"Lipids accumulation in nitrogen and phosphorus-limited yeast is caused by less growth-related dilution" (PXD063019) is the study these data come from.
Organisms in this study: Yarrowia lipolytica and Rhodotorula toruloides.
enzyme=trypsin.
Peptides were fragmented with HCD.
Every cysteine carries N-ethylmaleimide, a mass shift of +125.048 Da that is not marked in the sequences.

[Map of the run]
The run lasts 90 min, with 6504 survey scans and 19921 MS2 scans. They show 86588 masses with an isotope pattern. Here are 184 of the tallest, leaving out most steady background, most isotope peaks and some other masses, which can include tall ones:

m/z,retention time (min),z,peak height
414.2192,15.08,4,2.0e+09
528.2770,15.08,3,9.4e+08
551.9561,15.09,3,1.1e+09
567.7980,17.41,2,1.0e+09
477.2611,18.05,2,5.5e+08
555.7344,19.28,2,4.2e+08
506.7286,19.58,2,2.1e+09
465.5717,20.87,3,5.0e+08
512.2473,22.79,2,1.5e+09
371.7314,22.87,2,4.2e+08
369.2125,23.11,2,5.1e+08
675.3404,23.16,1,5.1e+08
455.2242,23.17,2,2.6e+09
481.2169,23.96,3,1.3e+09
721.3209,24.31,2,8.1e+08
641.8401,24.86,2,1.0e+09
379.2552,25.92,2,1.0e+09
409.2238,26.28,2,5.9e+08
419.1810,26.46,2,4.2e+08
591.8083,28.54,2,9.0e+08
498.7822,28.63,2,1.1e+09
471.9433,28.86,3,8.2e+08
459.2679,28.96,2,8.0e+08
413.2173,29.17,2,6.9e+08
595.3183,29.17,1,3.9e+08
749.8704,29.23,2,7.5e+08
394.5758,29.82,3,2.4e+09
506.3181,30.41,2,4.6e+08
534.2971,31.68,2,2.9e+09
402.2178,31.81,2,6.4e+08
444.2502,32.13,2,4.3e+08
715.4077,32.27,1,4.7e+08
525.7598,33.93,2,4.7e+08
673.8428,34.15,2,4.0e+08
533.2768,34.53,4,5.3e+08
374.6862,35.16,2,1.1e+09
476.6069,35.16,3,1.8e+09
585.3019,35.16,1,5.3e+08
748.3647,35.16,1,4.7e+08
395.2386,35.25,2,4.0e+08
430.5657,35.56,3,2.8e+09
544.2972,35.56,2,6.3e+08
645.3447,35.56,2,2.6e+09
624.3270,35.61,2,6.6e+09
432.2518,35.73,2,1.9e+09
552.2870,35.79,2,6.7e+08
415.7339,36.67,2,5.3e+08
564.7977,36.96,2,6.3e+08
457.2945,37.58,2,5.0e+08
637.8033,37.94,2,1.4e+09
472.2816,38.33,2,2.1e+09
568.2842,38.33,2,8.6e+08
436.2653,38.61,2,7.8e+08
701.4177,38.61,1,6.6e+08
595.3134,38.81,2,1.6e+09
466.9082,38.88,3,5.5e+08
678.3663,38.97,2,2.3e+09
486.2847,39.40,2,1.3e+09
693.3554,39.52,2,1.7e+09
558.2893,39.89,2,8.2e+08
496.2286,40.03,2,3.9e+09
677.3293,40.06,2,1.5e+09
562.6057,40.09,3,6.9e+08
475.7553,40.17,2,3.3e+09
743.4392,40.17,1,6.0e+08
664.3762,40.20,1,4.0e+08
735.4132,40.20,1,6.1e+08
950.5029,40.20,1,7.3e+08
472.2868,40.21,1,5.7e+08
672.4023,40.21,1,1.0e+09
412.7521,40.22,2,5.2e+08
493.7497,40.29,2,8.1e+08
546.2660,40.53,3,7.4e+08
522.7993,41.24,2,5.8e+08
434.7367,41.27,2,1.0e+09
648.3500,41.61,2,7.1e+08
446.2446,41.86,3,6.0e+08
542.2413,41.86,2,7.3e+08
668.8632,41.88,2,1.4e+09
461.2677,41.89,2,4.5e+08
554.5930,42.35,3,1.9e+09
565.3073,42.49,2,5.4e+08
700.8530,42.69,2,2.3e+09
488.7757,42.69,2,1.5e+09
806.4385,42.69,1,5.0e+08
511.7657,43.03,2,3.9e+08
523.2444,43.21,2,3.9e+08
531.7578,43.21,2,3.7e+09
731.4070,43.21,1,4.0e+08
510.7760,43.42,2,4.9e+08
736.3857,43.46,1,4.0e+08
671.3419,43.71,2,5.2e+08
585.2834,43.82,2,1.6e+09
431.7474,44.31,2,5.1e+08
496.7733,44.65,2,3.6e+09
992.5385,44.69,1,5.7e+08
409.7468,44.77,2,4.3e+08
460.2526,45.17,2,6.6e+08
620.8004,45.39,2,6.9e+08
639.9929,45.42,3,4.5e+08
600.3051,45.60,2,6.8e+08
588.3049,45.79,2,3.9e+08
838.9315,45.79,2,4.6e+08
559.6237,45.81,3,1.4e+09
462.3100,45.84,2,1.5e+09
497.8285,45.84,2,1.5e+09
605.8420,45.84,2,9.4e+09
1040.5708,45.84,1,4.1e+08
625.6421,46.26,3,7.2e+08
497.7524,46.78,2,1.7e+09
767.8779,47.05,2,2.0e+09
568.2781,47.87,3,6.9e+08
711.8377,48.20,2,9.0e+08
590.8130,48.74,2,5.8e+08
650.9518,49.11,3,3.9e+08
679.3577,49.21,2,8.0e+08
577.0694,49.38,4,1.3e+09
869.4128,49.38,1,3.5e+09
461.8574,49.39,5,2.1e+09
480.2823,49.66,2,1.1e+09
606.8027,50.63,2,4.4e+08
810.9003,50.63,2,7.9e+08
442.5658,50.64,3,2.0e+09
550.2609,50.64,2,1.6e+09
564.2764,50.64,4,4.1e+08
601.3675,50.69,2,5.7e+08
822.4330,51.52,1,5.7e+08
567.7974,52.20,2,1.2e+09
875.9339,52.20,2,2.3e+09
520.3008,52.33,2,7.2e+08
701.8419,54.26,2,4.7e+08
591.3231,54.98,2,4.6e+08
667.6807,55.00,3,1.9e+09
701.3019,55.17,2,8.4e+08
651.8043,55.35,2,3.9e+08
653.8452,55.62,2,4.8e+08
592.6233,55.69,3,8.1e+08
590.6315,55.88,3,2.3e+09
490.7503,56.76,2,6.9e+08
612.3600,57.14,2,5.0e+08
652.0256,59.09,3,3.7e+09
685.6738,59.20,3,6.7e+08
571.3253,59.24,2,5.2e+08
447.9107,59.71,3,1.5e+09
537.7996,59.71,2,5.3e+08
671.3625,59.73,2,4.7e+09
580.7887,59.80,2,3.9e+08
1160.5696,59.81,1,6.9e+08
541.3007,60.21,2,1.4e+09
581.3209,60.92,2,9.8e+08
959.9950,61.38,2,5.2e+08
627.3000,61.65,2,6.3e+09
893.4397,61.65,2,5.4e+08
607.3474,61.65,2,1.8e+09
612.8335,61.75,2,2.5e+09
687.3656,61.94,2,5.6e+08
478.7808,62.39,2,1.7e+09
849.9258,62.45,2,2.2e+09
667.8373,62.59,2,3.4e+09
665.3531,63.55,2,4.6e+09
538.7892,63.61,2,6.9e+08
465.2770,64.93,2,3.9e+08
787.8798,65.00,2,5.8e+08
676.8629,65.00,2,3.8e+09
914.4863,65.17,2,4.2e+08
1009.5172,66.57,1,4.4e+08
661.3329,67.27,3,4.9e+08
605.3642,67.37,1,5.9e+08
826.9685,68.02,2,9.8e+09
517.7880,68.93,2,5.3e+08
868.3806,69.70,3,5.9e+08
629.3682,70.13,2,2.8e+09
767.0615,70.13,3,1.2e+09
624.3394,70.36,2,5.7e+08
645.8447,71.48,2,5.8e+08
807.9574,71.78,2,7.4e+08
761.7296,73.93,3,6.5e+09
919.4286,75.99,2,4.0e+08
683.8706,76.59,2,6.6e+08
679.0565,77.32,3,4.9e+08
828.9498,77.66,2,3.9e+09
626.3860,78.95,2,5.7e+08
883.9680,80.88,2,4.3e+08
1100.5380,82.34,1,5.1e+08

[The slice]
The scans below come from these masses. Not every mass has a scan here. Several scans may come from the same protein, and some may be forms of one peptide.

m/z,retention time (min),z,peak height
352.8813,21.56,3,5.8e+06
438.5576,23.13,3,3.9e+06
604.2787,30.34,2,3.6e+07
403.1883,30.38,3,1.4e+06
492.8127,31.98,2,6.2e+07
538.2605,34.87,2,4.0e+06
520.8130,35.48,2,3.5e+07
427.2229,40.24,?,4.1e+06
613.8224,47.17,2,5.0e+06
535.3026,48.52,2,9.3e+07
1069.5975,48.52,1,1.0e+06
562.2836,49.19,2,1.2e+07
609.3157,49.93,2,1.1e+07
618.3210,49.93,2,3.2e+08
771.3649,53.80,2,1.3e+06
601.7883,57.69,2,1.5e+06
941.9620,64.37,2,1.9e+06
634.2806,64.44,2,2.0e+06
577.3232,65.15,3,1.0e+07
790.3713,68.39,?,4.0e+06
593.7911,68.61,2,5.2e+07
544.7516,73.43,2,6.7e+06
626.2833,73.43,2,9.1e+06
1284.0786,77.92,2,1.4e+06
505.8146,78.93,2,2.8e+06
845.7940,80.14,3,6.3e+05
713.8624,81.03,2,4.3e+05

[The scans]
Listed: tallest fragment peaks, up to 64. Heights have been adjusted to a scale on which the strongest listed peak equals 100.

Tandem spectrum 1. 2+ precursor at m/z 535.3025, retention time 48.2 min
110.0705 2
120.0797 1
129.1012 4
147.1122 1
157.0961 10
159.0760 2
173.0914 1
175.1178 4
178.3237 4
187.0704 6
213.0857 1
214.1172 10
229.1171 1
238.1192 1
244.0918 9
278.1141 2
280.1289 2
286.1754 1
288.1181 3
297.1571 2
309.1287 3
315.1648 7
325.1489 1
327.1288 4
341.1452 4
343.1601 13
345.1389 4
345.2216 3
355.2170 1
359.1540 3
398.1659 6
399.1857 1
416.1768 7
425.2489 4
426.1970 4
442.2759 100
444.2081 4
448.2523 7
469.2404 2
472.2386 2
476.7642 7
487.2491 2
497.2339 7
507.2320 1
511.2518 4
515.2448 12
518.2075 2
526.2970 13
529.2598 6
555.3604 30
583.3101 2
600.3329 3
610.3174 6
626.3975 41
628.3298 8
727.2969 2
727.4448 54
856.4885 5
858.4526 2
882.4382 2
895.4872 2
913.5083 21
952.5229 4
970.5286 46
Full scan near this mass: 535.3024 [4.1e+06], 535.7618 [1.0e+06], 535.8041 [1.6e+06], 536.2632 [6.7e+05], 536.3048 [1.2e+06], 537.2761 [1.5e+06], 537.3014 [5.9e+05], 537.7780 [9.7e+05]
Peak annotations: [(175.12, "y1"), (345.22, "y3"), (442.28, "y4"), (555.36, "y5"), (626.40, "y6"), (727.44, "y7"), (856.49, "y8"), (913.51, "y9"), (970.53, "y10"), (157.10, "b2"), (214.12, "b3"), (343.16, "b4"), (444.21, "b5"), (515.24, "b6"), (628.33, "b7"), (895.49, "b10"), (425.25, "y4-NH3"), (355.22, "y7-H2O(2+)"), (448.25, "y9-H2O(2+)"), (952.52, "y10-H2O"), (476.76, "y10-H2O(2+)"), (325.15, "b4-H2O"), (426.20, "b5-H2O"), (497.23, "b6-H2O"), (610.32, "b7-H2O"), (129.10, "a2"), (315.16, "a4"), (487.25, "a6"), (600.33, "a7"), (526.30, "precursor-H2O(2+)"), (159.08, "int GE-CO"), (173.09, "int TA"), (187.07, "int GE"), (244.09, "int GGE"), (286.18, "int TAI"), (288.12, "int GET"), (345.14, "int GGET"), (359.15, "int GETA")]
Leading candidate: VGGETAIPGLR
Certainty: very high
Could also be: -
Protein: Glycylpeptide N-tetradecanoyltransferase (AAT19DRAFT_15158, A0A2T0A6E8)

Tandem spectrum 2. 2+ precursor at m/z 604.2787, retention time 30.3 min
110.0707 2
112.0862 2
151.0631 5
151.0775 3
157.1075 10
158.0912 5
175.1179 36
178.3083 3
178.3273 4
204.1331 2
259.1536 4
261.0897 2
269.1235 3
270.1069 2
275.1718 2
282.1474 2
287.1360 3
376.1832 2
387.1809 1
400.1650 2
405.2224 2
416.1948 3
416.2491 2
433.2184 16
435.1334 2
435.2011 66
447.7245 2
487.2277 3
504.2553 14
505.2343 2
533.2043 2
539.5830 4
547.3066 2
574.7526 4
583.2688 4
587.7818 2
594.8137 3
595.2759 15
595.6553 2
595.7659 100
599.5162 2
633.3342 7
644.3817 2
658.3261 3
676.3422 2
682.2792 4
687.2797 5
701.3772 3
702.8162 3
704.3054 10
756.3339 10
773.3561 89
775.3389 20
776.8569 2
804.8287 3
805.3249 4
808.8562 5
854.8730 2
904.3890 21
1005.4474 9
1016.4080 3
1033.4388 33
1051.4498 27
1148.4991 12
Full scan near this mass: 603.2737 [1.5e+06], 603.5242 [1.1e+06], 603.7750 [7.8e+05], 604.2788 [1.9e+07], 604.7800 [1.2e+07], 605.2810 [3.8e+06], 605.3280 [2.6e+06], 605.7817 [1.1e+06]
Peak annotations: [(175.12, "y1"), (435.20, "y3"), (704.31, "y6"), (775.34, "y7"), (1051.45, "y9"), (433.22, "b3"), (504.26, "b4"), (658.33, "b6"), (773.36, "b7"), (387.18, "b7(2+)"), (904.39, "b8"), (1033.44, "b9"), (157.11, "y1-H2O"), (158.09, "y1-NH3"), (287.14, "y2-NH3"), (533.20, "y4-NH3"), (687.28, "y6-NH3"), (416.19, "b3-NH3"), (487.23, "b4-NH3"), (756.33, "b7-NH3"), (1016.41, "b9-NH3"), (405.22, "a3"), (1005.45, "a9"), (595.28, "precursor-H2O(2+)"), (595.77, "precursor-NH3(2+)"), (261.09, "int ME"), (270.11, "int PGD"), (112.09, "immonium R-NH3")]
Leading candidate: RFEAPGDMER
Certainty: very high
Could also be: -
Protein: BY PROTMAP: gi|342320542|gb|EGU12482.1| Parotid hormone [Rhodotorula glutinis ATCC 204091] (FGENESH: predicted gene_7.101, A0A0K3CH55)

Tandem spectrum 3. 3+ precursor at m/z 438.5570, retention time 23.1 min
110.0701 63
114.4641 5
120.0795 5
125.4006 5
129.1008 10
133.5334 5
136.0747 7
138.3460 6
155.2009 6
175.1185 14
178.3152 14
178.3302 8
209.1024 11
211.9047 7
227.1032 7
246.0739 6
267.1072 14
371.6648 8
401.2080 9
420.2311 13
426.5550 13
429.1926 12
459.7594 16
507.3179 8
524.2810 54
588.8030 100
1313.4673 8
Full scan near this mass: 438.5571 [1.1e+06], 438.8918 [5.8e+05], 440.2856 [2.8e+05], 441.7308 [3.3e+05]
Peak annotations: [(175.12, "y1"), (401.21, "y3"), (459.76, "y7(2+)"), (524.28, "y8(2+)"), (588.80, "y9(2+)"), (267.11, "b2"), (227.10, "int PE"), (110.07, "immonium H"), (136.07, "immonium Y")]
Leading candidate: HEEVYRVPER
Certainty: very high
Could also be: -
Protein: BY PROTMAP: gi|342320542|gb|EGU12482.1| Parotid hormone [Rhodotorula glutinis ATCC 204091] (FGENESH: predicted gene_7.101, A0A0K3CH55)

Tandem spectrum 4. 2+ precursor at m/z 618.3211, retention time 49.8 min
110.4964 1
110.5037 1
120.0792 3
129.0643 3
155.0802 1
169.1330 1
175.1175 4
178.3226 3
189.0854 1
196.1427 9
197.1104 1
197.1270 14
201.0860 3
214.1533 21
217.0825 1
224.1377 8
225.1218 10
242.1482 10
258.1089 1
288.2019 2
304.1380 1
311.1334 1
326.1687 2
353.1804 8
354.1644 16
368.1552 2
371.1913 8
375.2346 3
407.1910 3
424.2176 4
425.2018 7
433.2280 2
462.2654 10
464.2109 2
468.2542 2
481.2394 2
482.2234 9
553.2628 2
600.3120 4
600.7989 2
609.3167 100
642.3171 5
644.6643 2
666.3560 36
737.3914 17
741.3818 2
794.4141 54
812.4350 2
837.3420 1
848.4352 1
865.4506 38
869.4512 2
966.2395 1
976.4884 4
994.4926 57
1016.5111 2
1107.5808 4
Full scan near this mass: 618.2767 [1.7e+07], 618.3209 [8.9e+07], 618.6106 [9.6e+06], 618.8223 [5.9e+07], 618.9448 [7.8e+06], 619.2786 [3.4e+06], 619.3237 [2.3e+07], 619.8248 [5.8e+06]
Peak annotations: [(175.12, "y1"), (288.20, "y2"), (375.23, "y3"), (462.27, "y4"), (666.36, "y6"), (737.39, "y7"), (794.41, "y8"), (865.45, "y9"), (433.23, "y9(2+)"), (994.49, "y10"), (1107.58, "y11"), (242.15, "b2"), (371.19, "b3"), (976.49, "y10-H2O"), (224.14, "b2-H2O"), (225.12, "b2-NH3"), (353.18, "b3-H2O"), (354.16, "b3-NH3"), (424.22, "b4-H2O"), (425.20, "b4-NH3"), (481.24, "b5-H2O"), (482.22, "b5-NH3"), (553.26, "b6-NH3"), (214.15, "a2"), (609.32, "precursor-H2O(2+)"), (129.06, "int AG"), (201.09, "int EA"), (258.11, "int EAG"), (120.08, "immonium F")]
Leading candidate: QLEAGAGFSSLR
Certainty: very high
Could also be: -
Protein: Nucleolar protein 58 (FGENESH: predicted gene_1.768, A0A0K3C8G5)

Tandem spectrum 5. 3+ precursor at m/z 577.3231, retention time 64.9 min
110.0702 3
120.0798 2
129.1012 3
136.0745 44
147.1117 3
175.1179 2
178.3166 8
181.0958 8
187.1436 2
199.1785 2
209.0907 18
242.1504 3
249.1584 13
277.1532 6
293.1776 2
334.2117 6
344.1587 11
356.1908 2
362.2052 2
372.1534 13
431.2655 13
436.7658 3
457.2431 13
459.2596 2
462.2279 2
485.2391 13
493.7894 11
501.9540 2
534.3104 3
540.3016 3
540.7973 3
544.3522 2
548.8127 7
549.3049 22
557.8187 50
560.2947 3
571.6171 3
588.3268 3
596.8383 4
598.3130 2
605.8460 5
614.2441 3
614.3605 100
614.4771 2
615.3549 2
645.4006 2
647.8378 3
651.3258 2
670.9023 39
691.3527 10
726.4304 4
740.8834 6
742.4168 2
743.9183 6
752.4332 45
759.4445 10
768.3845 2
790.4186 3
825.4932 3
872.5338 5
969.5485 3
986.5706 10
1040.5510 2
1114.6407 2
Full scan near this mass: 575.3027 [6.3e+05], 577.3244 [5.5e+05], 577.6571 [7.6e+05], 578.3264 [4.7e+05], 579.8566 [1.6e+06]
Peak annotations: [(147.11, "y1"), (431.27, "y3"), (544.35, "y4"), (645.40, "y5"), (759.44, "y6"), (872.53, "y7"), (436.77, "y7(2+)"), (986.57, "y8"), (493.79, "y8(2+)"), (1114.64, "y9"), (557.82, "y9(2+)"), (614.36, "y10(2+)"), (670.90, "y11(2+)"), (752.43, "y12(2+)"), (501.95, "y12(3+)"), (534.31, "y13(3+)"), (129.10, "y1-H2O"), (742.42, "y6-NH3"), (969.55, "y8-NH3"), (548.81, "y9-H2O(2+)"), (549.30, "y9-NH3(2+)"), (605.85, "y10-NH3(2+)"), (743.92, "y12-NH3(2+)"), (209.09, "b2-H2O"), (372.15, "b3-H2O"), (485.24, "b4-H2O"), (242.15, "int LQ"), (249.16, "int YL-CO"), (277.15, "int YL"), (356.19, "int LQN"), (136.07, "immonium Y")]
Leading candidate: EPYLLQNLNTLRQK
Certainty: very high
Could also be: -
Protein: BY PROTMAP: gi|472582869|gb|EMS20540.1| 26S proteasome regulatory subunit N9 [Rhodosporidium toruloides NP11] gi|647402130|emb|CDR48438.1| RHTO0S17e03620g1_1 [Rhodosporidium toruloides] (FGENESH: predicted gene_13.1, A0A0K3CPD0)

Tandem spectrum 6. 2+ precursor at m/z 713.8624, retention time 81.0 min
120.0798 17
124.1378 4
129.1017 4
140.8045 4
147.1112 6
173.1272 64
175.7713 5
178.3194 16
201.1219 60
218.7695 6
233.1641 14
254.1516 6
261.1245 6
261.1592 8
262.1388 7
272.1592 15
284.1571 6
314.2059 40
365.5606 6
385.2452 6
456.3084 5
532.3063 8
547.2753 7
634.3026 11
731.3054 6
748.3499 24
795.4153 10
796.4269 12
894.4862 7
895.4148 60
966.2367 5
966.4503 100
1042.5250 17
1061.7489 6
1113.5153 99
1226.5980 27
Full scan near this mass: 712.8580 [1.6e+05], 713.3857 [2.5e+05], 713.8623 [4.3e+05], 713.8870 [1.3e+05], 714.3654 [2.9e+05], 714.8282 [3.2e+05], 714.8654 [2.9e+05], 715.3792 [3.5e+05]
Peak annotations: [(147.11, "y1"), (262.14, "y2"), (547.28, "y5"), (634.30, "y6"), (748.35, "y7"), (895.41, "y8"), (966.45, "y9"), (1113.52, "y10"), (1226.60, "y11"), (201.12, "b2"), (314.21, "b3"), (532.31, "b5"), (129.10, "y1-H2O"), (173.13, "a2"), (233.16, "int LF-CO"), (261.16, "int LF"), (120.08, "immonium F")]
Leading candidate: SLLFAFNSGDIDK
Certainty: very high
Could also be: -
Protein: BY PROTMAP: gi|472582869|gb|EMS20540.1| 26S proteasome regulatory subunit N9 [Rhodosporidium toruloides NP11] gi|647402130|emb|CDR48438.1| RHTO0S17e03620g1_1 [Rhodosporidium toruloides] (FGENESH: predicted gene_13.1, A0A0K3CPD0)

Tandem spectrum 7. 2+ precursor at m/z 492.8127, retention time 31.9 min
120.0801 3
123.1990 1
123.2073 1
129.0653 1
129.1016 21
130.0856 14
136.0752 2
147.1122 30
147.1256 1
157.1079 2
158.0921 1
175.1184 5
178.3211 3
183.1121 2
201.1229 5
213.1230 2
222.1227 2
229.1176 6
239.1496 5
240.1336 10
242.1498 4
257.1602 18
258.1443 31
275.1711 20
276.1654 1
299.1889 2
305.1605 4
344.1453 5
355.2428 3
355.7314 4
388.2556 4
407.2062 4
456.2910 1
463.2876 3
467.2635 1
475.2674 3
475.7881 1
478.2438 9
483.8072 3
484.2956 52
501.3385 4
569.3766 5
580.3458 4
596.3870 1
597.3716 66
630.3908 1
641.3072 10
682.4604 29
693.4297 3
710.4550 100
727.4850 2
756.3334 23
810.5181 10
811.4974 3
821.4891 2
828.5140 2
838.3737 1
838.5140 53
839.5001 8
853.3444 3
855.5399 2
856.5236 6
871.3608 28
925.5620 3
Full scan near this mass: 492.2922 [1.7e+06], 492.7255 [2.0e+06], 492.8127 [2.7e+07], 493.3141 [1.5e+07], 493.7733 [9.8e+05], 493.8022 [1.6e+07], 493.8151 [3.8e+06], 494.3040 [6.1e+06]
Peak annotations: [(147.11, "y1"), (275.17, "y2"), (388.26, "y3"), (501.34, "y4"), (828.51, "y7"), (355.24, "b3"), (597.37, "b5"), (299.19, "b5(2+)"), (710.46, "b6"), (355.73, "b6(2+)"), (838.51, "b7"), (129.10, "y1-H2O"), (130.09, "y1-NH3"), (257.16, "y2-H2O"), (258.14, "y2-NH3"), (811.50, "y7-NH3"), (239.15, "b2-NH3"), (467.26, "b4-NH3"), (580.35, "b5-NH3"), (693.43, "b6-NH3"), (821.49, "b7-NH3"), (569.38, "a5"), (682.46, "a6"), (810.52, "a7"), (483.81, "precursor-H2O(2+)"), (201.12, "int VE-CO"), (229.12, "int VE"), (242.15, "int IQ")]
Leading candidate: RVVELIQK
Certainty: high
Could also be: -

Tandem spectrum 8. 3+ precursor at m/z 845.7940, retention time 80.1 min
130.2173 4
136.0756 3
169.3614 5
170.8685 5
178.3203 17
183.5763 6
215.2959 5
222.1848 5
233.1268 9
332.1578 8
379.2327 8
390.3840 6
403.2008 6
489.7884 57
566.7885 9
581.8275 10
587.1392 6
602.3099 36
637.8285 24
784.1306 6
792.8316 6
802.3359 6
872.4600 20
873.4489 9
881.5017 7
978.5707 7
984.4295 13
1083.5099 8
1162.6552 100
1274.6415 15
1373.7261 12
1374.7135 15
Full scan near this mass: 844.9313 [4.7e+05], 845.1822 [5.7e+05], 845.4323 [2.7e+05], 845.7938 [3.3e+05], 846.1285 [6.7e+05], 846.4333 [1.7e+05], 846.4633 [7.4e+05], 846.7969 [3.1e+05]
Peak annotations: [(978.57, "y10"), (489.79, "y10(2+)"), (1162.66, "y12"), (581.83, "y12(2+)"), (872.46, "b9"), (566.79, "b11(2+)"), (602.31, "b12(2+)"), (1274.64, "b13"), (637.83, "b13(2+)"), (1373.73, "b14"), (332.16, "int APY"), (379.23, "int PPLA"), (136.08, "immonium Y")]
Leading candidate: AN[+0.9840]GHLPPLAPYAAVPSPPAPIVSAAR
Certainty: low
Could also be: -
Protein: BY PROTMAP: gi|342320542|gb|EGU12482.1| Parotid hormone [Rhodotorula glutinis ATCC 204091] (FGENESH: predicted gene_7.101, A0A0K3CH55), if the peptide is right

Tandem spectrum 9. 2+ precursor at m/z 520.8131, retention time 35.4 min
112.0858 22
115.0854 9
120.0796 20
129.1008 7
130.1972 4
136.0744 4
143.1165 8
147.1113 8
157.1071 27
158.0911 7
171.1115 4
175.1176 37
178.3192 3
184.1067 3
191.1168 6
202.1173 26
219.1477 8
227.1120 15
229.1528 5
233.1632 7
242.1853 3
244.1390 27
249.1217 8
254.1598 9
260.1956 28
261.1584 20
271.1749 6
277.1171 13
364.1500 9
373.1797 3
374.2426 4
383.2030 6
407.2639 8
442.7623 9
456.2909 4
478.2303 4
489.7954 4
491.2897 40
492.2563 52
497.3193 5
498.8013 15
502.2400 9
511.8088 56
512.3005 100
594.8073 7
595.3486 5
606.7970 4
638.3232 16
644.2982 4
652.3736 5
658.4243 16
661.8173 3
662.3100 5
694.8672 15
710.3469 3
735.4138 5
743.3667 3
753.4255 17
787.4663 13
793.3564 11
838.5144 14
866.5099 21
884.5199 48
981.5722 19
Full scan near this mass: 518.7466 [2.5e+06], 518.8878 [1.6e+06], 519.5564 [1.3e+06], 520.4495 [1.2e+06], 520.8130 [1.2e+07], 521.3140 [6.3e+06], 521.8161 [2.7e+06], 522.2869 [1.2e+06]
Peak annotations: [(175.12, "y1"), (658.42, "y6"), (787.47, "y7"), (884.52, "y8"), (442.76, "y8(2+)"), (254.16, "b2"), (383.20, "b3"), (595.35, "b5"), (652.37, "b6"), (753.43, "b7"), (866.51, "b8"), (157.11, "y1-H2O"), (158.09, "y1-NH3"), (271.17, "y2-NH3"), (735.41, "b7-H2O"), (838.51, "a8"), (511.81, "precursor-H2O(2+)"), (512.30, "precursor-NH3(2+)"), (112.09, "immonium R-NH3")]
Leading candidate: RPEVLGTLR
Certainty: very high
Could also be: -
Protein: Chalcone-flavanone isomerase-domain containing protein (FGENESH: predicted gene_9.221, A0A0K3CH23)

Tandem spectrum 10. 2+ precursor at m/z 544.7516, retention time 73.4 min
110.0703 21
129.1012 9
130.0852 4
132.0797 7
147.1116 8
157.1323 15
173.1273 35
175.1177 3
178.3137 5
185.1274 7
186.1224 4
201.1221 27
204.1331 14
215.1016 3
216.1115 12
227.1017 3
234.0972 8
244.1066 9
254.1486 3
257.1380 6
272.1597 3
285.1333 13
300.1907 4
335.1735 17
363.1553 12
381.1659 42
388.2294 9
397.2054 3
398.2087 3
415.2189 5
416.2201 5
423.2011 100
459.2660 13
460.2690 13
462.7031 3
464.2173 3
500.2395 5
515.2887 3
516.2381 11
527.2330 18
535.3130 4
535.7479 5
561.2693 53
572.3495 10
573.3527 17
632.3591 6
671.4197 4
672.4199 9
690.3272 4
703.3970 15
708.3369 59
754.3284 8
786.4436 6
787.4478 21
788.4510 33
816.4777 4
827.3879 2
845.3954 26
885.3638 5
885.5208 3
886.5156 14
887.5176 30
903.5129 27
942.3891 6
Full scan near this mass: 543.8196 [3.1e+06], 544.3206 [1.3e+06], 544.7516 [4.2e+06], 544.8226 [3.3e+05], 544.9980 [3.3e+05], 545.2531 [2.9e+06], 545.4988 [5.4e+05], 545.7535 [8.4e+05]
Peak annotations: [(147.11, "y1"), (204.13, "y2"), (335.17, "y3"), (464.22, "y4"), (561.27, "y5"), (708.34, "y6"), (845.40, "y7"), (423.20, "y7(2+)"), (516.24, "y8(2+)"), (244.11, "b2"), (381.17, "b3"), (754.33, "b6"), (885.36, "b7"), (942.39, "b8"), (129.10, "y1-H2O"), (130.09, "y1-NH3"), (186.12, "y2-H2O"), (690.33, "y6-H2O"), (827.39, "y7-H2O"), (363.16, "b3-H2O"), (216.11, "a2"), (535.75, "precursor-H2O(2+)"), (227.10, "int PE"), (257.14, "int HF-CO"), (285.13, "int HF"), (110.07, "immonium H")]
Leading candidate: GWHFPEMGK
Certainty: very high
Could also be: -
Protein: Nucleolar protein 58 (FGENESH: predicted gene_1.768, A0A0K3C8G5)

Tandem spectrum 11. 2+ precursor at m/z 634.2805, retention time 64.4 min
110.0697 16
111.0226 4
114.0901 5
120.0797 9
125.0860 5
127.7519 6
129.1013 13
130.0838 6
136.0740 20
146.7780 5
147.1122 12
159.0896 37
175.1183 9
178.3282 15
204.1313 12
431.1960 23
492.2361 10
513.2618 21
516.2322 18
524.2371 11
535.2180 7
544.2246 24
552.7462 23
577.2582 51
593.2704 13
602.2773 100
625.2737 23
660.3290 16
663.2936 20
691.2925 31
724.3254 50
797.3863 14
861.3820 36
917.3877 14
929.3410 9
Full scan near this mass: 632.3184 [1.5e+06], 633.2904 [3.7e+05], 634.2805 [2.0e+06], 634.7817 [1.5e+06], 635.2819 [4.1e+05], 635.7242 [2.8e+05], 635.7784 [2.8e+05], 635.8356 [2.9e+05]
Peak annotations: [(147.11, "y1"), (204.13, "y2"), (577.26, "y5"), (724.33, "y6"), (861.38, "y7"), (431.20, "y7(2+)"), (524.24, "y8(2+)"), (552.75, "y9(2+)"), (544.22, "b4"), (691.29, "b5"), (917.39, "b7"), (129.10, "y1-H2O"), (130.08, "y1-NH3"), (513.26, "y5-CH4SO"), (660.33, "y6-CH4SO"), (797.39, "y7-CH4SO"), (492.24, "y8-CH4SO(2+)"), (516.23, "a4"), (663.29, "a5"), (602.28, "precursor-CH4SO(2+)"), (625.27, "precursor-H2O(2+)"), (110.07, "immonium H"), (120.08, "immonium F"), (136.07, "immonium Y"), (159.09, "immonium W")]
Leading candidate: YGWHFPEM[+15.9949]GK
Certainty: very high
Could also be: -
Protein: Nucleolar protein 58 (FGENESH: predicted gene_1.768, A0A0K3C8G5)

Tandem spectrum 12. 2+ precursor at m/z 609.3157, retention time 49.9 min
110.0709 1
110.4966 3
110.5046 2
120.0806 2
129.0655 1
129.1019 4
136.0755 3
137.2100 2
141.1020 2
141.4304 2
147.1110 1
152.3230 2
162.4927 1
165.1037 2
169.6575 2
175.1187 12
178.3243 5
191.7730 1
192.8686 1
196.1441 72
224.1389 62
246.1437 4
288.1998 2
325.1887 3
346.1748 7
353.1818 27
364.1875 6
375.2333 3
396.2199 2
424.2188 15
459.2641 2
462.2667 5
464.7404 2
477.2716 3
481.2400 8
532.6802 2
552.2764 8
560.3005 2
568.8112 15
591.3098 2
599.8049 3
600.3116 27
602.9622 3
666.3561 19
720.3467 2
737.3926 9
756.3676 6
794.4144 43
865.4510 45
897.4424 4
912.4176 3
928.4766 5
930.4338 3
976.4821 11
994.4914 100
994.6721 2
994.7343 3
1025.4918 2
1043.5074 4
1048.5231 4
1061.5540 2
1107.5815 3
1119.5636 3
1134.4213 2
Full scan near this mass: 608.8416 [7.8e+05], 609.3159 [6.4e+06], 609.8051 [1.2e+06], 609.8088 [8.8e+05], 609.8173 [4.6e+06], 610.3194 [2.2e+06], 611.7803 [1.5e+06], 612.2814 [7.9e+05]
Peak annotations: none made
Leading candidate: unidentified

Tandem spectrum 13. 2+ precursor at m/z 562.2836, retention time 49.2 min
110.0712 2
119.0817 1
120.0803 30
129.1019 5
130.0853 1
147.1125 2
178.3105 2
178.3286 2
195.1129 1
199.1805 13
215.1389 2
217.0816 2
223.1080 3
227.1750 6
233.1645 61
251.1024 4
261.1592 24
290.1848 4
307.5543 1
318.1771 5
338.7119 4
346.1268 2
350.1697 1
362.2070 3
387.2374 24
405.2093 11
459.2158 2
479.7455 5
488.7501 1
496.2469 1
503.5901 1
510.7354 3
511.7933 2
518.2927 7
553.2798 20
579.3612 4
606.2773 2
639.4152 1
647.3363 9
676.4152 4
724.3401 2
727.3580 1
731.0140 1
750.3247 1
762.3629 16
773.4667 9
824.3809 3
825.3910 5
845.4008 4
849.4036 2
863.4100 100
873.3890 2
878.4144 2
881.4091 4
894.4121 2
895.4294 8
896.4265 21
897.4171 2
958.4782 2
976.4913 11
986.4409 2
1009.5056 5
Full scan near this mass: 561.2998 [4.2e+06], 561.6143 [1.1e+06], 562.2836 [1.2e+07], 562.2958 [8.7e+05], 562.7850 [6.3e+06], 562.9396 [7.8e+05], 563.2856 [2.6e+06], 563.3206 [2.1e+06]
Peak annotations: [(147.11, "y1"), (318.18, "y3"), (405.21, "y4"), (518.29, "y5"), (647.34, "y6"), (762.36, "y7"), (976.49, "y9"), (488.75, "y9(2+)"), (261.16, "b2"), (362.21, "b3"), (606.28, "b5"), (863.41, "b8"), (129.10, "y1-H2O"), (130.09, "y1-NH3"), (958.48, "y9-H2O"), (479.75, "y9-H2O(2+)"), (845.40, "b8-H2O"), (233.16, "a2"), (553.28, "precursor-H2O(2+)"), (215.14, "int LT"), (217.08, "int TD"), (346.13, "int TDE"), (120.08, "immonium F")]
Leading candidate: FLTDEISGNK
Certainty: very high
Could also be: -
Protein: Nucleolar protein 58 (FGENESH: predicted gene_1.768, A0A0K3C8G5)

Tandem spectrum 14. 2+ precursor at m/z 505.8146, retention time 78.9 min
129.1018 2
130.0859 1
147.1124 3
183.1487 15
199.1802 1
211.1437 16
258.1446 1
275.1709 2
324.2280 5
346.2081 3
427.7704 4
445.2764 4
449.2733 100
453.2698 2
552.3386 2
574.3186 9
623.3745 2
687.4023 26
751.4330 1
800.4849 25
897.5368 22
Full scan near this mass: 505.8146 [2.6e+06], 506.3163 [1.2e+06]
Peak annotations: [(147.11, "y1"), (687.40, "y6"), (800.48, "y7"), (897.54, "y8"), (449.27, "y8(2+)"), (211.14, "b2"), (324.23, "b3"), (129.10, "y1-H2O"), (130.09, "y1-NH3"), (183.15, "a2")]
Leading candidate: LPIKPVTDK
Certainty: moderate
Could also be: -

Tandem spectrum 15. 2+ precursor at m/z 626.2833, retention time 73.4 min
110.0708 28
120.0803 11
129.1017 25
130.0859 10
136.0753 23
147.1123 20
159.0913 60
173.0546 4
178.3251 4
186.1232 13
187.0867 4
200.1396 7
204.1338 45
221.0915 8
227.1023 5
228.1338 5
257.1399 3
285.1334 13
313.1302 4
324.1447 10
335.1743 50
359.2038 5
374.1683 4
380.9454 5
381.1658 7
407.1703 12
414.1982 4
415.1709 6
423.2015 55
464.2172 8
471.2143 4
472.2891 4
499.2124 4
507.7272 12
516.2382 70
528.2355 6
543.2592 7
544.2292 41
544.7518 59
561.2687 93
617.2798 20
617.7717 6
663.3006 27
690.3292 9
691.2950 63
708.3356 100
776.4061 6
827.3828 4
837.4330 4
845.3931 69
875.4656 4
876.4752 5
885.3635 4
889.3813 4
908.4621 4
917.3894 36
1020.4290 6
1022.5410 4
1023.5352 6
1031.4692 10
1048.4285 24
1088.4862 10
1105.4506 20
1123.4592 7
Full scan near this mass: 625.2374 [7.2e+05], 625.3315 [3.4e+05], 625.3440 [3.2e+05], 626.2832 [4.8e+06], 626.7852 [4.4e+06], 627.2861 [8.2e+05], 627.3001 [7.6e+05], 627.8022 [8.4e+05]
Relative to scan 11, the neutral mass is about 15.99 Da lighter. Shared peaks include scan 11's b4, b5, b7, y1 and y2. Moved by the same mass, divided by the ion's charge: that scan's y5 to 561.27, y6 to 708.34, y7 to 845.39, y7(2+) to 423.20, y8(2+) to 516.24.
Peak annotations: [(147.11, "y1"), (204.13, "y2"), (335.17, "y3"), (464.22, "y4"), (561.27, "y5"), (708.34, "y6"), (845.39, "y7"), (423.20, "y7(2+)"), (1031.47, "y8"), (516.24, "y8(2+)"), (1088.49, "y9"), (544.75, "y9(2+)"), (221.09, "b2"), (407.17, "b3"), (544.23, "b4"), (691.30, "b5"), (917.39, "b7"), (1048.43, "b8"), (1105.45, "b9"), (129.10, "y1-H2O"), (130.09, "y1-NH3"), (186.12, "y2-H2O"), (543.26, "y5-H2O"), (690.33, "y6-H2O"), (827.38, "y7-H2O"), (414.20, "y7-H2O(2+)"), (507.73, "y8-NH3(2+)"), (663.30, "a5"), (617.28, "precursor-H2O(2+)"), (617.77, "precursor-NH3(2+)"), (227.10, "int PE"), (257.14, "int HF-CO"), (285.13, "int HF"), (324.14, "int WH"), (374.17, "int FPE"), (381.17, "int GWH"), (471.21, "int WHF"), (528.24, "int GWHF"), (110.07, "immonium H"), (120.08, "immonium F"), (136.08, "immonium Y"), (159.09, "immonium W")]
Leading candidate: YGWHFPEMGK
Certainty: very high
Could also be: -
Protein: Nucleolar protein 58 (FGENESH: predicted gene_1.768, A0A0K3C8G5)

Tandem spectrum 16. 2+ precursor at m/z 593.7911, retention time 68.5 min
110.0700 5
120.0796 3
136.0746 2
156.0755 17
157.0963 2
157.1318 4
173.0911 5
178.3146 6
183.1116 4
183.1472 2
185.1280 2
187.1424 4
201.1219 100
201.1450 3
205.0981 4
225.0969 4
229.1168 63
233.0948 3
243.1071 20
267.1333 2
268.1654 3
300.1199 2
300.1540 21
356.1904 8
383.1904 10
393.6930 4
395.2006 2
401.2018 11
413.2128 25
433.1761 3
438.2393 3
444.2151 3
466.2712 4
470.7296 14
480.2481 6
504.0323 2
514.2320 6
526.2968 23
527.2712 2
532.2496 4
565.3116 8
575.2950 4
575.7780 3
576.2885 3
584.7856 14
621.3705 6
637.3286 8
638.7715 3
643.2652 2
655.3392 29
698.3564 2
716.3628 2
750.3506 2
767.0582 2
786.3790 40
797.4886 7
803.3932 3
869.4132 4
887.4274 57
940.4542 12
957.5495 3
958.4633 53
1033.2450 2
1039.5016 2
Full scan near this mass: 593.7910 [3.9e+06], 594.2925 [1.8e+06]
Peak annotations: [(156.08, "y1"), (243.11, "y2"), (356.19, "y3"), (413.21, "y4"), (526.30, "y5"), (655.34, "y6"), (786.38, "y7"), (393.69, "y7(2+)"), (887.43, "y8"), (444.22, "y8(2+)"), (958.46, "y9"), (229.12, "b2"), (300.15, "b3"), (401.20, "b4"), (225.10, "y2-H2O"), (395.20, "y4-H2O"), (637.33, "y6-H2O"), (869.41, "y8-H2O"), (940.45, "y9-H2O"), (470.73, "y9-H2O(2+)"), (527.27, "y10-H2O(2+)"), (383.19, "b4-H2O"), (514.23, "b5-H2O"), (201.12, "a2"), (584.79, "precursor-H2O(2+)"), (157.13, "int LA-CO"), (173.09, "int AT"), (185.13, "int LA"), (205.10, "int TM-CO"), (233.09, "int TM"), (433.18, "int ATME"), (110.07, "immonium H")]
Leading candidate: DLATMELGLSH
Certainty: very high
Could also be: -
Protein: Nucleolar protein 58 (FGENESH: predicted gene_1.768, A0A0K3C8G5)

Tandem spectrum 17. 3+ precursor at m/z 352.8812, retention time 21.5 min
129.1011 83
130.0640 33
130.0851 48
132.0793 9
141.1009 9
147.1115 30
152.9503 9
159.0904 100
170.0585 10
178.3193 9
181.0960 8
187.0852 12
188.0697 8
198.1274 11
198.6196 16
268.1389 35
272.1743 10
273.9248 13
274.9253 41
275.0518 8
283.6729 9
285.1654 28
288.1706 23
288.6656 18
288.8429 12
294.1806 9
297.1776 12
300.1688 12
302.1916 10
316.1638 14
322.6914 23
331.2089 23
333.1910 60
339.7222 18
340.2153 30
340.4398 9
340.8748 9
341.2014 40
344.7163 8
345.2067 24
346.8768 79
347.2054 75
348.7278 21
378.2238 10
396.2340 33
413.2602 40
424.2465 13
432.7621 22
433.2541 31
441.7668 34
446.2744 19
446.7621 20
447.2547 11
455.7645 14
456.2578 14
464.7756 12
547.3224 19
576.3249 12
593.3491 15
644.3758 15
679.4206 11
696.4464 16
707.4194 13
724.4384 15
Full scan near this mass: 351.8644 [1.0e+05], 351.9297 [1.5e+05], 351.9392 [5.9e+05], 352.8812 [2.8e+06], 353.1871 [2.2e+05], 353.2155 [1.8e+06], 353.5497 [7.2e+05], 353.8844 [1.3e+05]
Peak annotations: [(147.11, "y1"), (333.19, "y2"), (446.27, "y3"), (547.32, "y4"), (644.38, "y5"), (322.69, "y5(2+)"), (285.17, "b2"), (413.26, "b3"), (724.44, "b6"), (455.76, "b7(2+)"), (129.10, "y1-H2O"), (130.09, "y1-NH3"), (316.16, "y2-NH3"), (378.22, "y6-NH3(2+)"), (268.14, "b2-NH3"), (396.23, "b3-NH3"), (198.13, "b3-H2O(2+)"), (198.62, "b3-NH3(2+)"), (593.35, "b5-H2O"), (297.18, "b5-H2O(2+)"), (707.42, "b6-NH3"), (446.76, "b7-H2O(2+)"), (447.25, "b7-NH3(2+)"), (696.45, "a6"), (346.88, "precursor-H2O(3+)"), (347.21, "precursor-NH3(3+)"), (272.17, "int LW-CO"), (300.17, "int LW"), (159.09, "immonium W")]
Leading candidate: QRKPTLWK
Certainty: very high
Could also be: -
Protein: BY PROTMAP: gi|342320542|gb|EGU12482.1| Parotid hormone [Rhodotorula glutinis ATCC 204091] (FGENESH: predicted gene_7.101, A0A0K3CH55)

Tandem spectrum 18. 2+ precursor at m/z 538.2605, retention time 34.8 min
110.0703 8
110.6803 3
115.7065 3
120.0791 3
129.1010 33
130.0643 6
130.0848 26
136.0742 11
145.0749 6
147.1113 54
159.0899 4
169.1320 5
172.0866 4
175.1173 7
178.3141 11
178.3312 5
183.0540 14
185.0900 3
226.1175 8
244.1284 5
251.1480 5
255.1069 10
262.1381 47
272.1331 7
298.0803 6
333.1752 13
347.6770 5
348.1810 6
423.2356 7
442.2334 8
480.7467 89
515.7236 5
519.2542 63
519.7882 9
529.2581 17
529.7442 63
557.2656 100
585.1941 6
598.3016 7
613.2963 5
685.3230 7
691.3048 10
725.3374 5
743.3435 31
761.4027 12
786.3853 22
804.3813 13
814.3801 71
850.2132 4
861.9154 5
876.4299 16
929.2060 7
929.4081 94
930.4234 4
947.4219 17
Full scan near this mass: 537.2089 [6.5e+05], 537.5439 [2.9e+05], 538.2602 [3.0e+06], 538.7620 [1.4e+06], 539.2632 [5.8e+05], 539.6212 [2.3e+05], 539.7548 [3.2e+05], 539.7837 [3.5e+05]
Peak annotations: [(147.11, "y1"), (262.14, "y2"), (333.18, "y3"), (519.25, "y4"), (691.30, "y6"), (804.38, "y7"), (480.75, "y8(2+)"), (272.13, "b2"), (557.27, "b5"), (743.34, "b6"), (814.38, "b7"), (929.41, "b8"), (129.10, "y1-H2O"), (130.08, "y1-NH3"), (244.13, "y2-H2O"), (255.11, "b2-NH3"), (725.34, "b6-H2O"), (786.39, "a7"), (529.26, "precursor-H2O(2+)"), (529.74, "precursor-NH3(2+)"), (159.09, "immonium W")]
Leading candidate: DRLGDWADK
Certainty: very high
Could also be: -
Protein: BY PROTMAP: gi|472582869|gb|EMS20540.1| 26S proteasome regulatory subunit N9 [Rhodosporidium toruloides NP11] gi|647402130|emb|CDR48438.1| RHTO0S17e03620g1_1 [Rhodosporidium toruloides] (FGENESH: predicted gene_13.1, A0A0K3CPD0)

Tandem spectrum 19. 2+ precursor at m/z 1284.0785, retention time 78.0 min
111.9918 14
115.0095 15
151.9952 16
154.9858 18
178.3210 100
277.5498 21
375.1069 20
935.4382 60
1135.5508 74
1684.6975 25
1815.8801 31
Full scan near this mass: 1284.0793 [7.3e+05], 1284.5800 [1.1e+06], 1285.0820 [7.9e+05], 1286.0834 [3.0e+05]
Peak annotations: [(935.44, "y9"), (1135.55, "y11"), (1815.88, "y19")]
Leading candidate: DACSYSPAAAEGAITVGASTISDER
Certainty: low
Could also be: -
Protein: Peptidase S8/S53 domain-containing protein (FGENESH: predicted gene_9.357, A0A0K3CL16), if the peptide is right

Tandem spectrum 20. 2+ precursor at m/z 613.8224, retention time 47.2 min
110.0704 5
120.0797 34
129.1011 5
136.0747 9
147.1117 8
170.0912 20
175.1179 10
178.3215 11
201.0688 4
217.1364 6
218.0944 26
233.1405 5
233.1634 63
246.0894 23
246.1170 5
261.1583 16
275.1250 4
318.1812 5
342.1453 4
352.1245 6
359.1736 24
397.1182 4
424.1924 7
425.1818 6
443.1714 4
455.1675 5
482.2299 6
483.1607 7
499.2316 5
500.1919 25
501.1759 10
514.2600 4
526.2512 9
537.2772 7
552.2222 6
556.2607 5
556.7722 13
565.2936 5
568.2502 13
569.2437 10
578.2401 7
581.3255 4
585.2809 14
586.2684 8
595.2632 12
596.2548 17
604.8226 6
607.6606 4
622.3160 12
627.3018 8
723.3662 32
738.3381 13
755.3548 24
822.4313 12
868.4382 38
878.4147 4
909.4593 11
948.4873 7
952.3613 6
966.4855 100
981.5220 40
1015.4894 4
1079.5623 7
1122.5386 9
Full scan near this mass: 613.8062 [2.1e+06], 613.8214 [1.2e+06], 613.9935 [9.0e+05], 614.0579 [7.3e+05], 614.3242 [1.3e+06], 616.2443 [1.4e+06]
Peak annotations: [(147.11, "y1"), (565.29, "y5"), (622.32, "y6"), (723.37, "y7"), (822.43, "y8"), (909.46, "y9"), (966.49, "y10"), (1079.56, "y11"), (261.16, "b2"), (318.18, "b3"), (129.10, "y1-H2O"), (233.16, "a2"), (604.82, "precursor-H2O(2+)"), (120.08, "immonium F"), (136.07, "immonium Y")]
Leading candidate: FLGSVTGGPTYK
Certainty: very high
Could also be: -
Protein: Phosphoinositide phospholipase C (FGENESH: predicted gene_3.99, A0A0K3CAY2)

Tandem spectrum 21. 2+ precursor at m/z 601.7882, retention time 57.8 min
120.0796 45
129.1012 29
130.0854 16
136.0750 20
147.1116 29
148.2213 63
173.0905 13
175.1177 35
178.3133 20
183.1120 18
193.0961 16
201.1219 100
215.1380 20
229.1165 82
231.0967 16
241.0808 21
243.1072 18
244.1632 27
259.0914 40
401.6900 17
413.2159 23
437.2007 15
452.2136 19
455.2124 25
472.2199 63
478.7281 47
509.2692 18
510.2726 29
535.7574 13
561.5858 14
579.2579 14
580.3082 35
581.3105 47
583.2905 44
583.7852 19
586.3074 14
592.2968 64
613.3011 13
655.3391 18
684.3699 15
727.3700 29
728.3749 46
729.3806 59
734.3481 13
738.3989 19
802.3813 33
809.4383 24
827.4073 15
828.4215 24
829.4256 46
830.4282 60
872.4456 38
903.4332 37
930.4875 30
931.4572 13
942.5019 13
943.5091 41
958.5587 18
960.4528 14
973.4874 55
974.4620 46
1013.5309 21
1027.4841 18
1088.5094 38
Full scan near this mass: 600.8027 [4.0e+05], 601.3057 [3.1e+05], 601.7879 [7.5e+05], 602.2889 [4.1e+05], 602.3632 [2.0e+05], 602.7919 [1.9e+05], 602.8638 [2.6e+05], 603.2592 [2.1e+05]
Relative to scan 16, the neutral mass is about 15.99 Da heavier. Shared peaks include scan 16's b2, y2, y4 and y6. Moved by the same mass, divided by the ion's charge: scan 16's y7 to 802.38, y7(2+) to 401.69, y8 to 903.43, y8(2+) to 452.21, y9 to 974.46.
Peak annotations: [(243.11, "y2"), (413.22, "y4"), (655.34, "y6"), (802.38, "y7"), (401.69, "y7(2+)"), (903.43, "y8"), (452.21, "y8(2+)"), (974.46, "y9"), (229.12, "b2"), (960.45, "b9"), (478.73, "y9-H2O(2+)"), (201.12, "a2")]
Leading candidate: DLATM[+15.9949]ELGLSH
Certainty: very high
Could also be: -
Protein: Nucleolar protein 58 (FGENESH: predicted gene_1.768, A0A0K3C8G5)

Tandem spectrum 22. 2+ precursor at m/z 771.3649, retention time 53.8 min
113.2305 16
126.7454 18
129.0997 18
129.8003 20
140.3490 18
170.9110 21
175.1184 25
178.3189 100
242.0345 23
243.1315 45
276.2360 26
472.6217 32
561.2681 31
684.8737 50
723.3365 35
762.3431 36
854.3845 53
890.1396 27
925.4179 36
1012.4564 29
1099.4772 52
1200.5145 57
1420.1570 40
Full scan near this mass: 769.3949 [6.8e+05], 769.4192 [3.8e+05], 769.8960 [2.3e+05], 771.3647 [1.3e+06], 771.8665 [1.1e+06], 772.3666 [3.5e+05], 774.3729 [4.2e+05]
Peak annotations: [(175.12, "y1"), (723.34, "y7"), (854.38, "y8"), (925.42, "y9"), (1012.46, "y10"), (1099.48, "y11"), (1200.51, "y12"), (243.13, "b2")]
Leading candidate: ELVTSSAMGFSGEAR
Certainty: very high
Could also be: -
Protein: Chalcone-flavanone isomerase-domain containing protein (FGENESH: predicted gene_9.221, A0A0K3CH23)

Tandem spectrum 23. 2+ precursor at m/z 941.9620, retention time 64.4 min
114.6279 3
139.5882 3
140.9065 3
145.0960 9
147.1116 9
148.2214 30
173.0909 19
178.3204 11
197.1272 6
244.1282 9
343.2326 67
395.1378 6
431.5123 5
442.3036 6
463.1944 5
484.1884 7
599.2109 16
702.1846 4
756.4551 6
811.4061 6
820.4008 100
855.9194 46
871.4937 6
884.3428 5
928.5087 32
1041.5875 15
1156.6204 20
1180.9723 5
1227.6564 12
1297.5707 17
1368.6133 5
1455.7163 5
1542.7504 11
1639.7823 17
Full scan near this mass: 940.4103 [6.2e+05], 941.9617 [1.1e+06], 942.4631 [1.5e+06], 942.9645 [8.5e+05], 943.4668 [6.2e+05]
Peak annotations: [(147.11, "y1"), (343.23, "y3"), (442.30, "y4"), (756.46, "y8"), (871.49, "y9"), (928.51, "y10"), (1041.59, "y11"), (1156.62, "y12"), (1227.66, "y13"), (1455.72, "y14"), (1542.75, "y15"), (1639.78, "y16"), (820.40, "y16(2+)"), (855.92, "y17(2+)"), (173.09, "b2"), (244.13, "b3"), (811.41, "y16-H2O(2+)"), (145.10, "a2"), (197.13, "int VP"), (484.19, "int APSC"), (599.21, "int PSCAD")]
Leading candidate: TAAPSCADLGDGSVAVPVK
Certainty: very high
Could also be: -
Protein: Glycylpeptide N-tetradecanoyltransferase (AAT19DRAFT_15158, A0A2T0A6E8)

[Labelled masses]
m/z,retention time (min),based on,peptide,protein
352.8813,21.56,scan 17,QRKPTLWK,BY PROTMAP: gi|342320542|gb|EGU12482.1| Parotid hormone [Rhodotorula glutinis ATCC 204091] (A0A0K3CH55)
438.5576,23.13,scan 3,HEEVYRVPER,BY PROTMAP: gi|342320542|gb|EGU12482.1| Parotid hormone [Rhodotorula glutinis ATCC 204091] (A0A0K3CH55)
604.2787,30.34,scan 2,RFEAPGDMER,BY PROTMAP: gi|342320542|gb|EGU12482.1| Parotid hormone [Rhodotorula glutinis ATCC 204091] (A0A0K3CH55)
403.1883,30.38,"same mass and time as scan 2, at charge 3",RFEAPGDMER,BY PROTMAP: gi|342320542|gb|EGU12482.1| Parotid hormone [Rhodotorula glutinis ATCC 204091] (A0A0K3CH55)
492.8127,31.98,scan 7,RVVELIQK,-
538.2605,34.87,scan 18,DRLGDWADK,BY PROTMAP: gi|472582869|gb|EMS20540.1| 26S proteasome regulatory subunit N9 [Rhodosporidium toruloides NP11] gi|647402130|emb|CDR48438.1| RHTO0S17e03620g1_1 [Rhodosporidium toruloides] (A0A0K3CPD0)
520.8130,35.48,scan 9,RPEVLGTLR,Chalcone-flavanone isomerase-domain containing protein (A0A0K3CH23)
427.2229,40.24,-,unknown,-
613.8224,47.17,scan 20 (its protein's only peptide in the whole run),FLGSVTGGPTYK,Phosphoinositide phospholipase C (A0A0K3CAY2) (rests on one peptide)
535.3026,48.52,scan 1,VGGETAIPGLR,Glycylpeptide N-tetradecanoyltransferase (A0A2T0A6E8)
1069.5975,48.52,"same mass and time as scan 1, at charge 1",VGGETAIPGLR,Glycylpeptide N-tetradecanoyltransferase (A0A2T0A6E8)
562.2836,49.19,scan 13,FLTDEISGNK,Nucleolar protein 58 (A0A0K3C8G5)
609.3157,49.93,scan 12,unknown,-
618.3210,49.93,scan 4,QLEAGAGFSSLR,Nucleolar protein 58 (A0A0K3C8G5)
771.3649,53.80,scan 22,ELVTSSAMGFSGEAR,Chalcone-flavanone isomerase-domain containing protein (A0A0K3CH23)
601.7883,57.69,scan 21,DLATM[+15.9949]ELGLSH,Nucleolar protein 58 (A0A0K3C8G5)
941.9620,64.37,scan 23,TAAPSCADLGDGSVAVPVK,Glycylpeptide N-tetradecanoyltransferase (A0A2T0A6E8)
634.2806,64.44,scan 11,YGWHFPEM[+15.9949]GK,Nucleolar protein 58 (A0A0K3C8G5)
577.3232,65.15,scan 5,EPYLLQNLNTLRQK,BY PROTMAP: gi|472582869|gb|EMS20540.1| 26S proteasome regulatory subunit N9 [Rhodosporidium toruloides NP11] gi|647402130|emb|CDR48438.1| RHTO0S17e03620g1_1 [Rhodosporidium toruloides] (A0A0K3CPD0)
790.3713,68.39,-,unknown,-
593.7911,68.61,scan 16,DLATMELGLSH,Nucleolar protein 58 (A0A0K3C8G5)
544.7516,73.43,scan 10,GWHFPEMGK,Nucleolar protein 58 (A0A0K3C8G5)
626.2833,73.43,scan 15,YGWHFPEMGK,Nucleolar protein 58 (A0A0K3C8G5)
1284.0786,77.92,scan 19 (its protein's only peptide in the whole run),DACSYSPAAAEGAITVGASTISDER (uncertain),"Peptidase S8/S53 domain-containing protein (A0A0K3CL16), if the peptide is right (rests on one peptide)"
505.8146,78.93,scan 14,LPIKPVTDK (uncertain),-
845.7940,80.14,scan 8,AN[+0.9840]GHLPPLAPYAAVPSPPAPIVSAAR (uncertain),"BY PROTMAP: gi|342320542|gb|EGU12482.1| Parotid hormone [Rhodotorula glutinis ATCC 204091] (A0A0K3CH55), if the peptide is right"
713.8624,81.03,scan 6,SLLFAFNSGDIDK,BY PROTMAP: gi|472582869|gb|EMS20540.1| 26S proteasome regulatory subunit N9 [Rhodosporidium toruloides NP11] gi|647402130|emb|CDR48438.1| RHTO0S17e03620g1_1 [Rhodosporidium toruloides] (A0A0K3CPD0)

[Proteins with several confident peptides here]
- Scans 1 and 23: 2 peptides of Glycylpeptide N-tetradecanoyltransferase (AAT19DRAFT_15158, A0A2T0A6E8). These scans cover residues 410-420 and 519-537 of its 641 residues.
- Scans 2, 3 and 17: 3 peptides of BY PROTMAP: gi|342320542|gb|EGU12482.1| Parotid hormone [Rhodotorula glutinis ATCC 204091] (FGENESH: predicted gene_7.101, A0A0K3CH55). These scans cover residues 299-308, 359-366 and 969-978 of its 1363 residues. Scan 8 may belong here too.
- Scans 4, 10, 11, 13, 15, 16 and 21: 5 peptides of Nucleolar protein 58 (FGENESH: predicted gene_1.768, A0A0K3C8G5). These scans cover residues 75-84, 138-148, 191-200 and 407-418 of its 548 residues.
- Scans 5, 6 and 18: 3 peptides of BY PROTMAP: gi|472582869|gb|EMS20540.1| 26S proteasome regulatory subunit N9 [Rhodosporidium toruloides NP11] gi|647402130|emb|CDR48438.1| RHTO0S17e03620g1_1 [Rhodosporidium toruloides] (FGENESH: predicted gene_13.1, A0A0K3CPD0). These scans cover residues 247-259, 270-283 and 364-372 of its 389 residues.
- Scans 9 and 22: 2 peptides of Chalcone-flavanone isomerase-domain containing protein (FGENESH: predicted gene_9.221, A0A0K3CH23). These scans cover residues 269-277 and 299-313 of its 322 residues.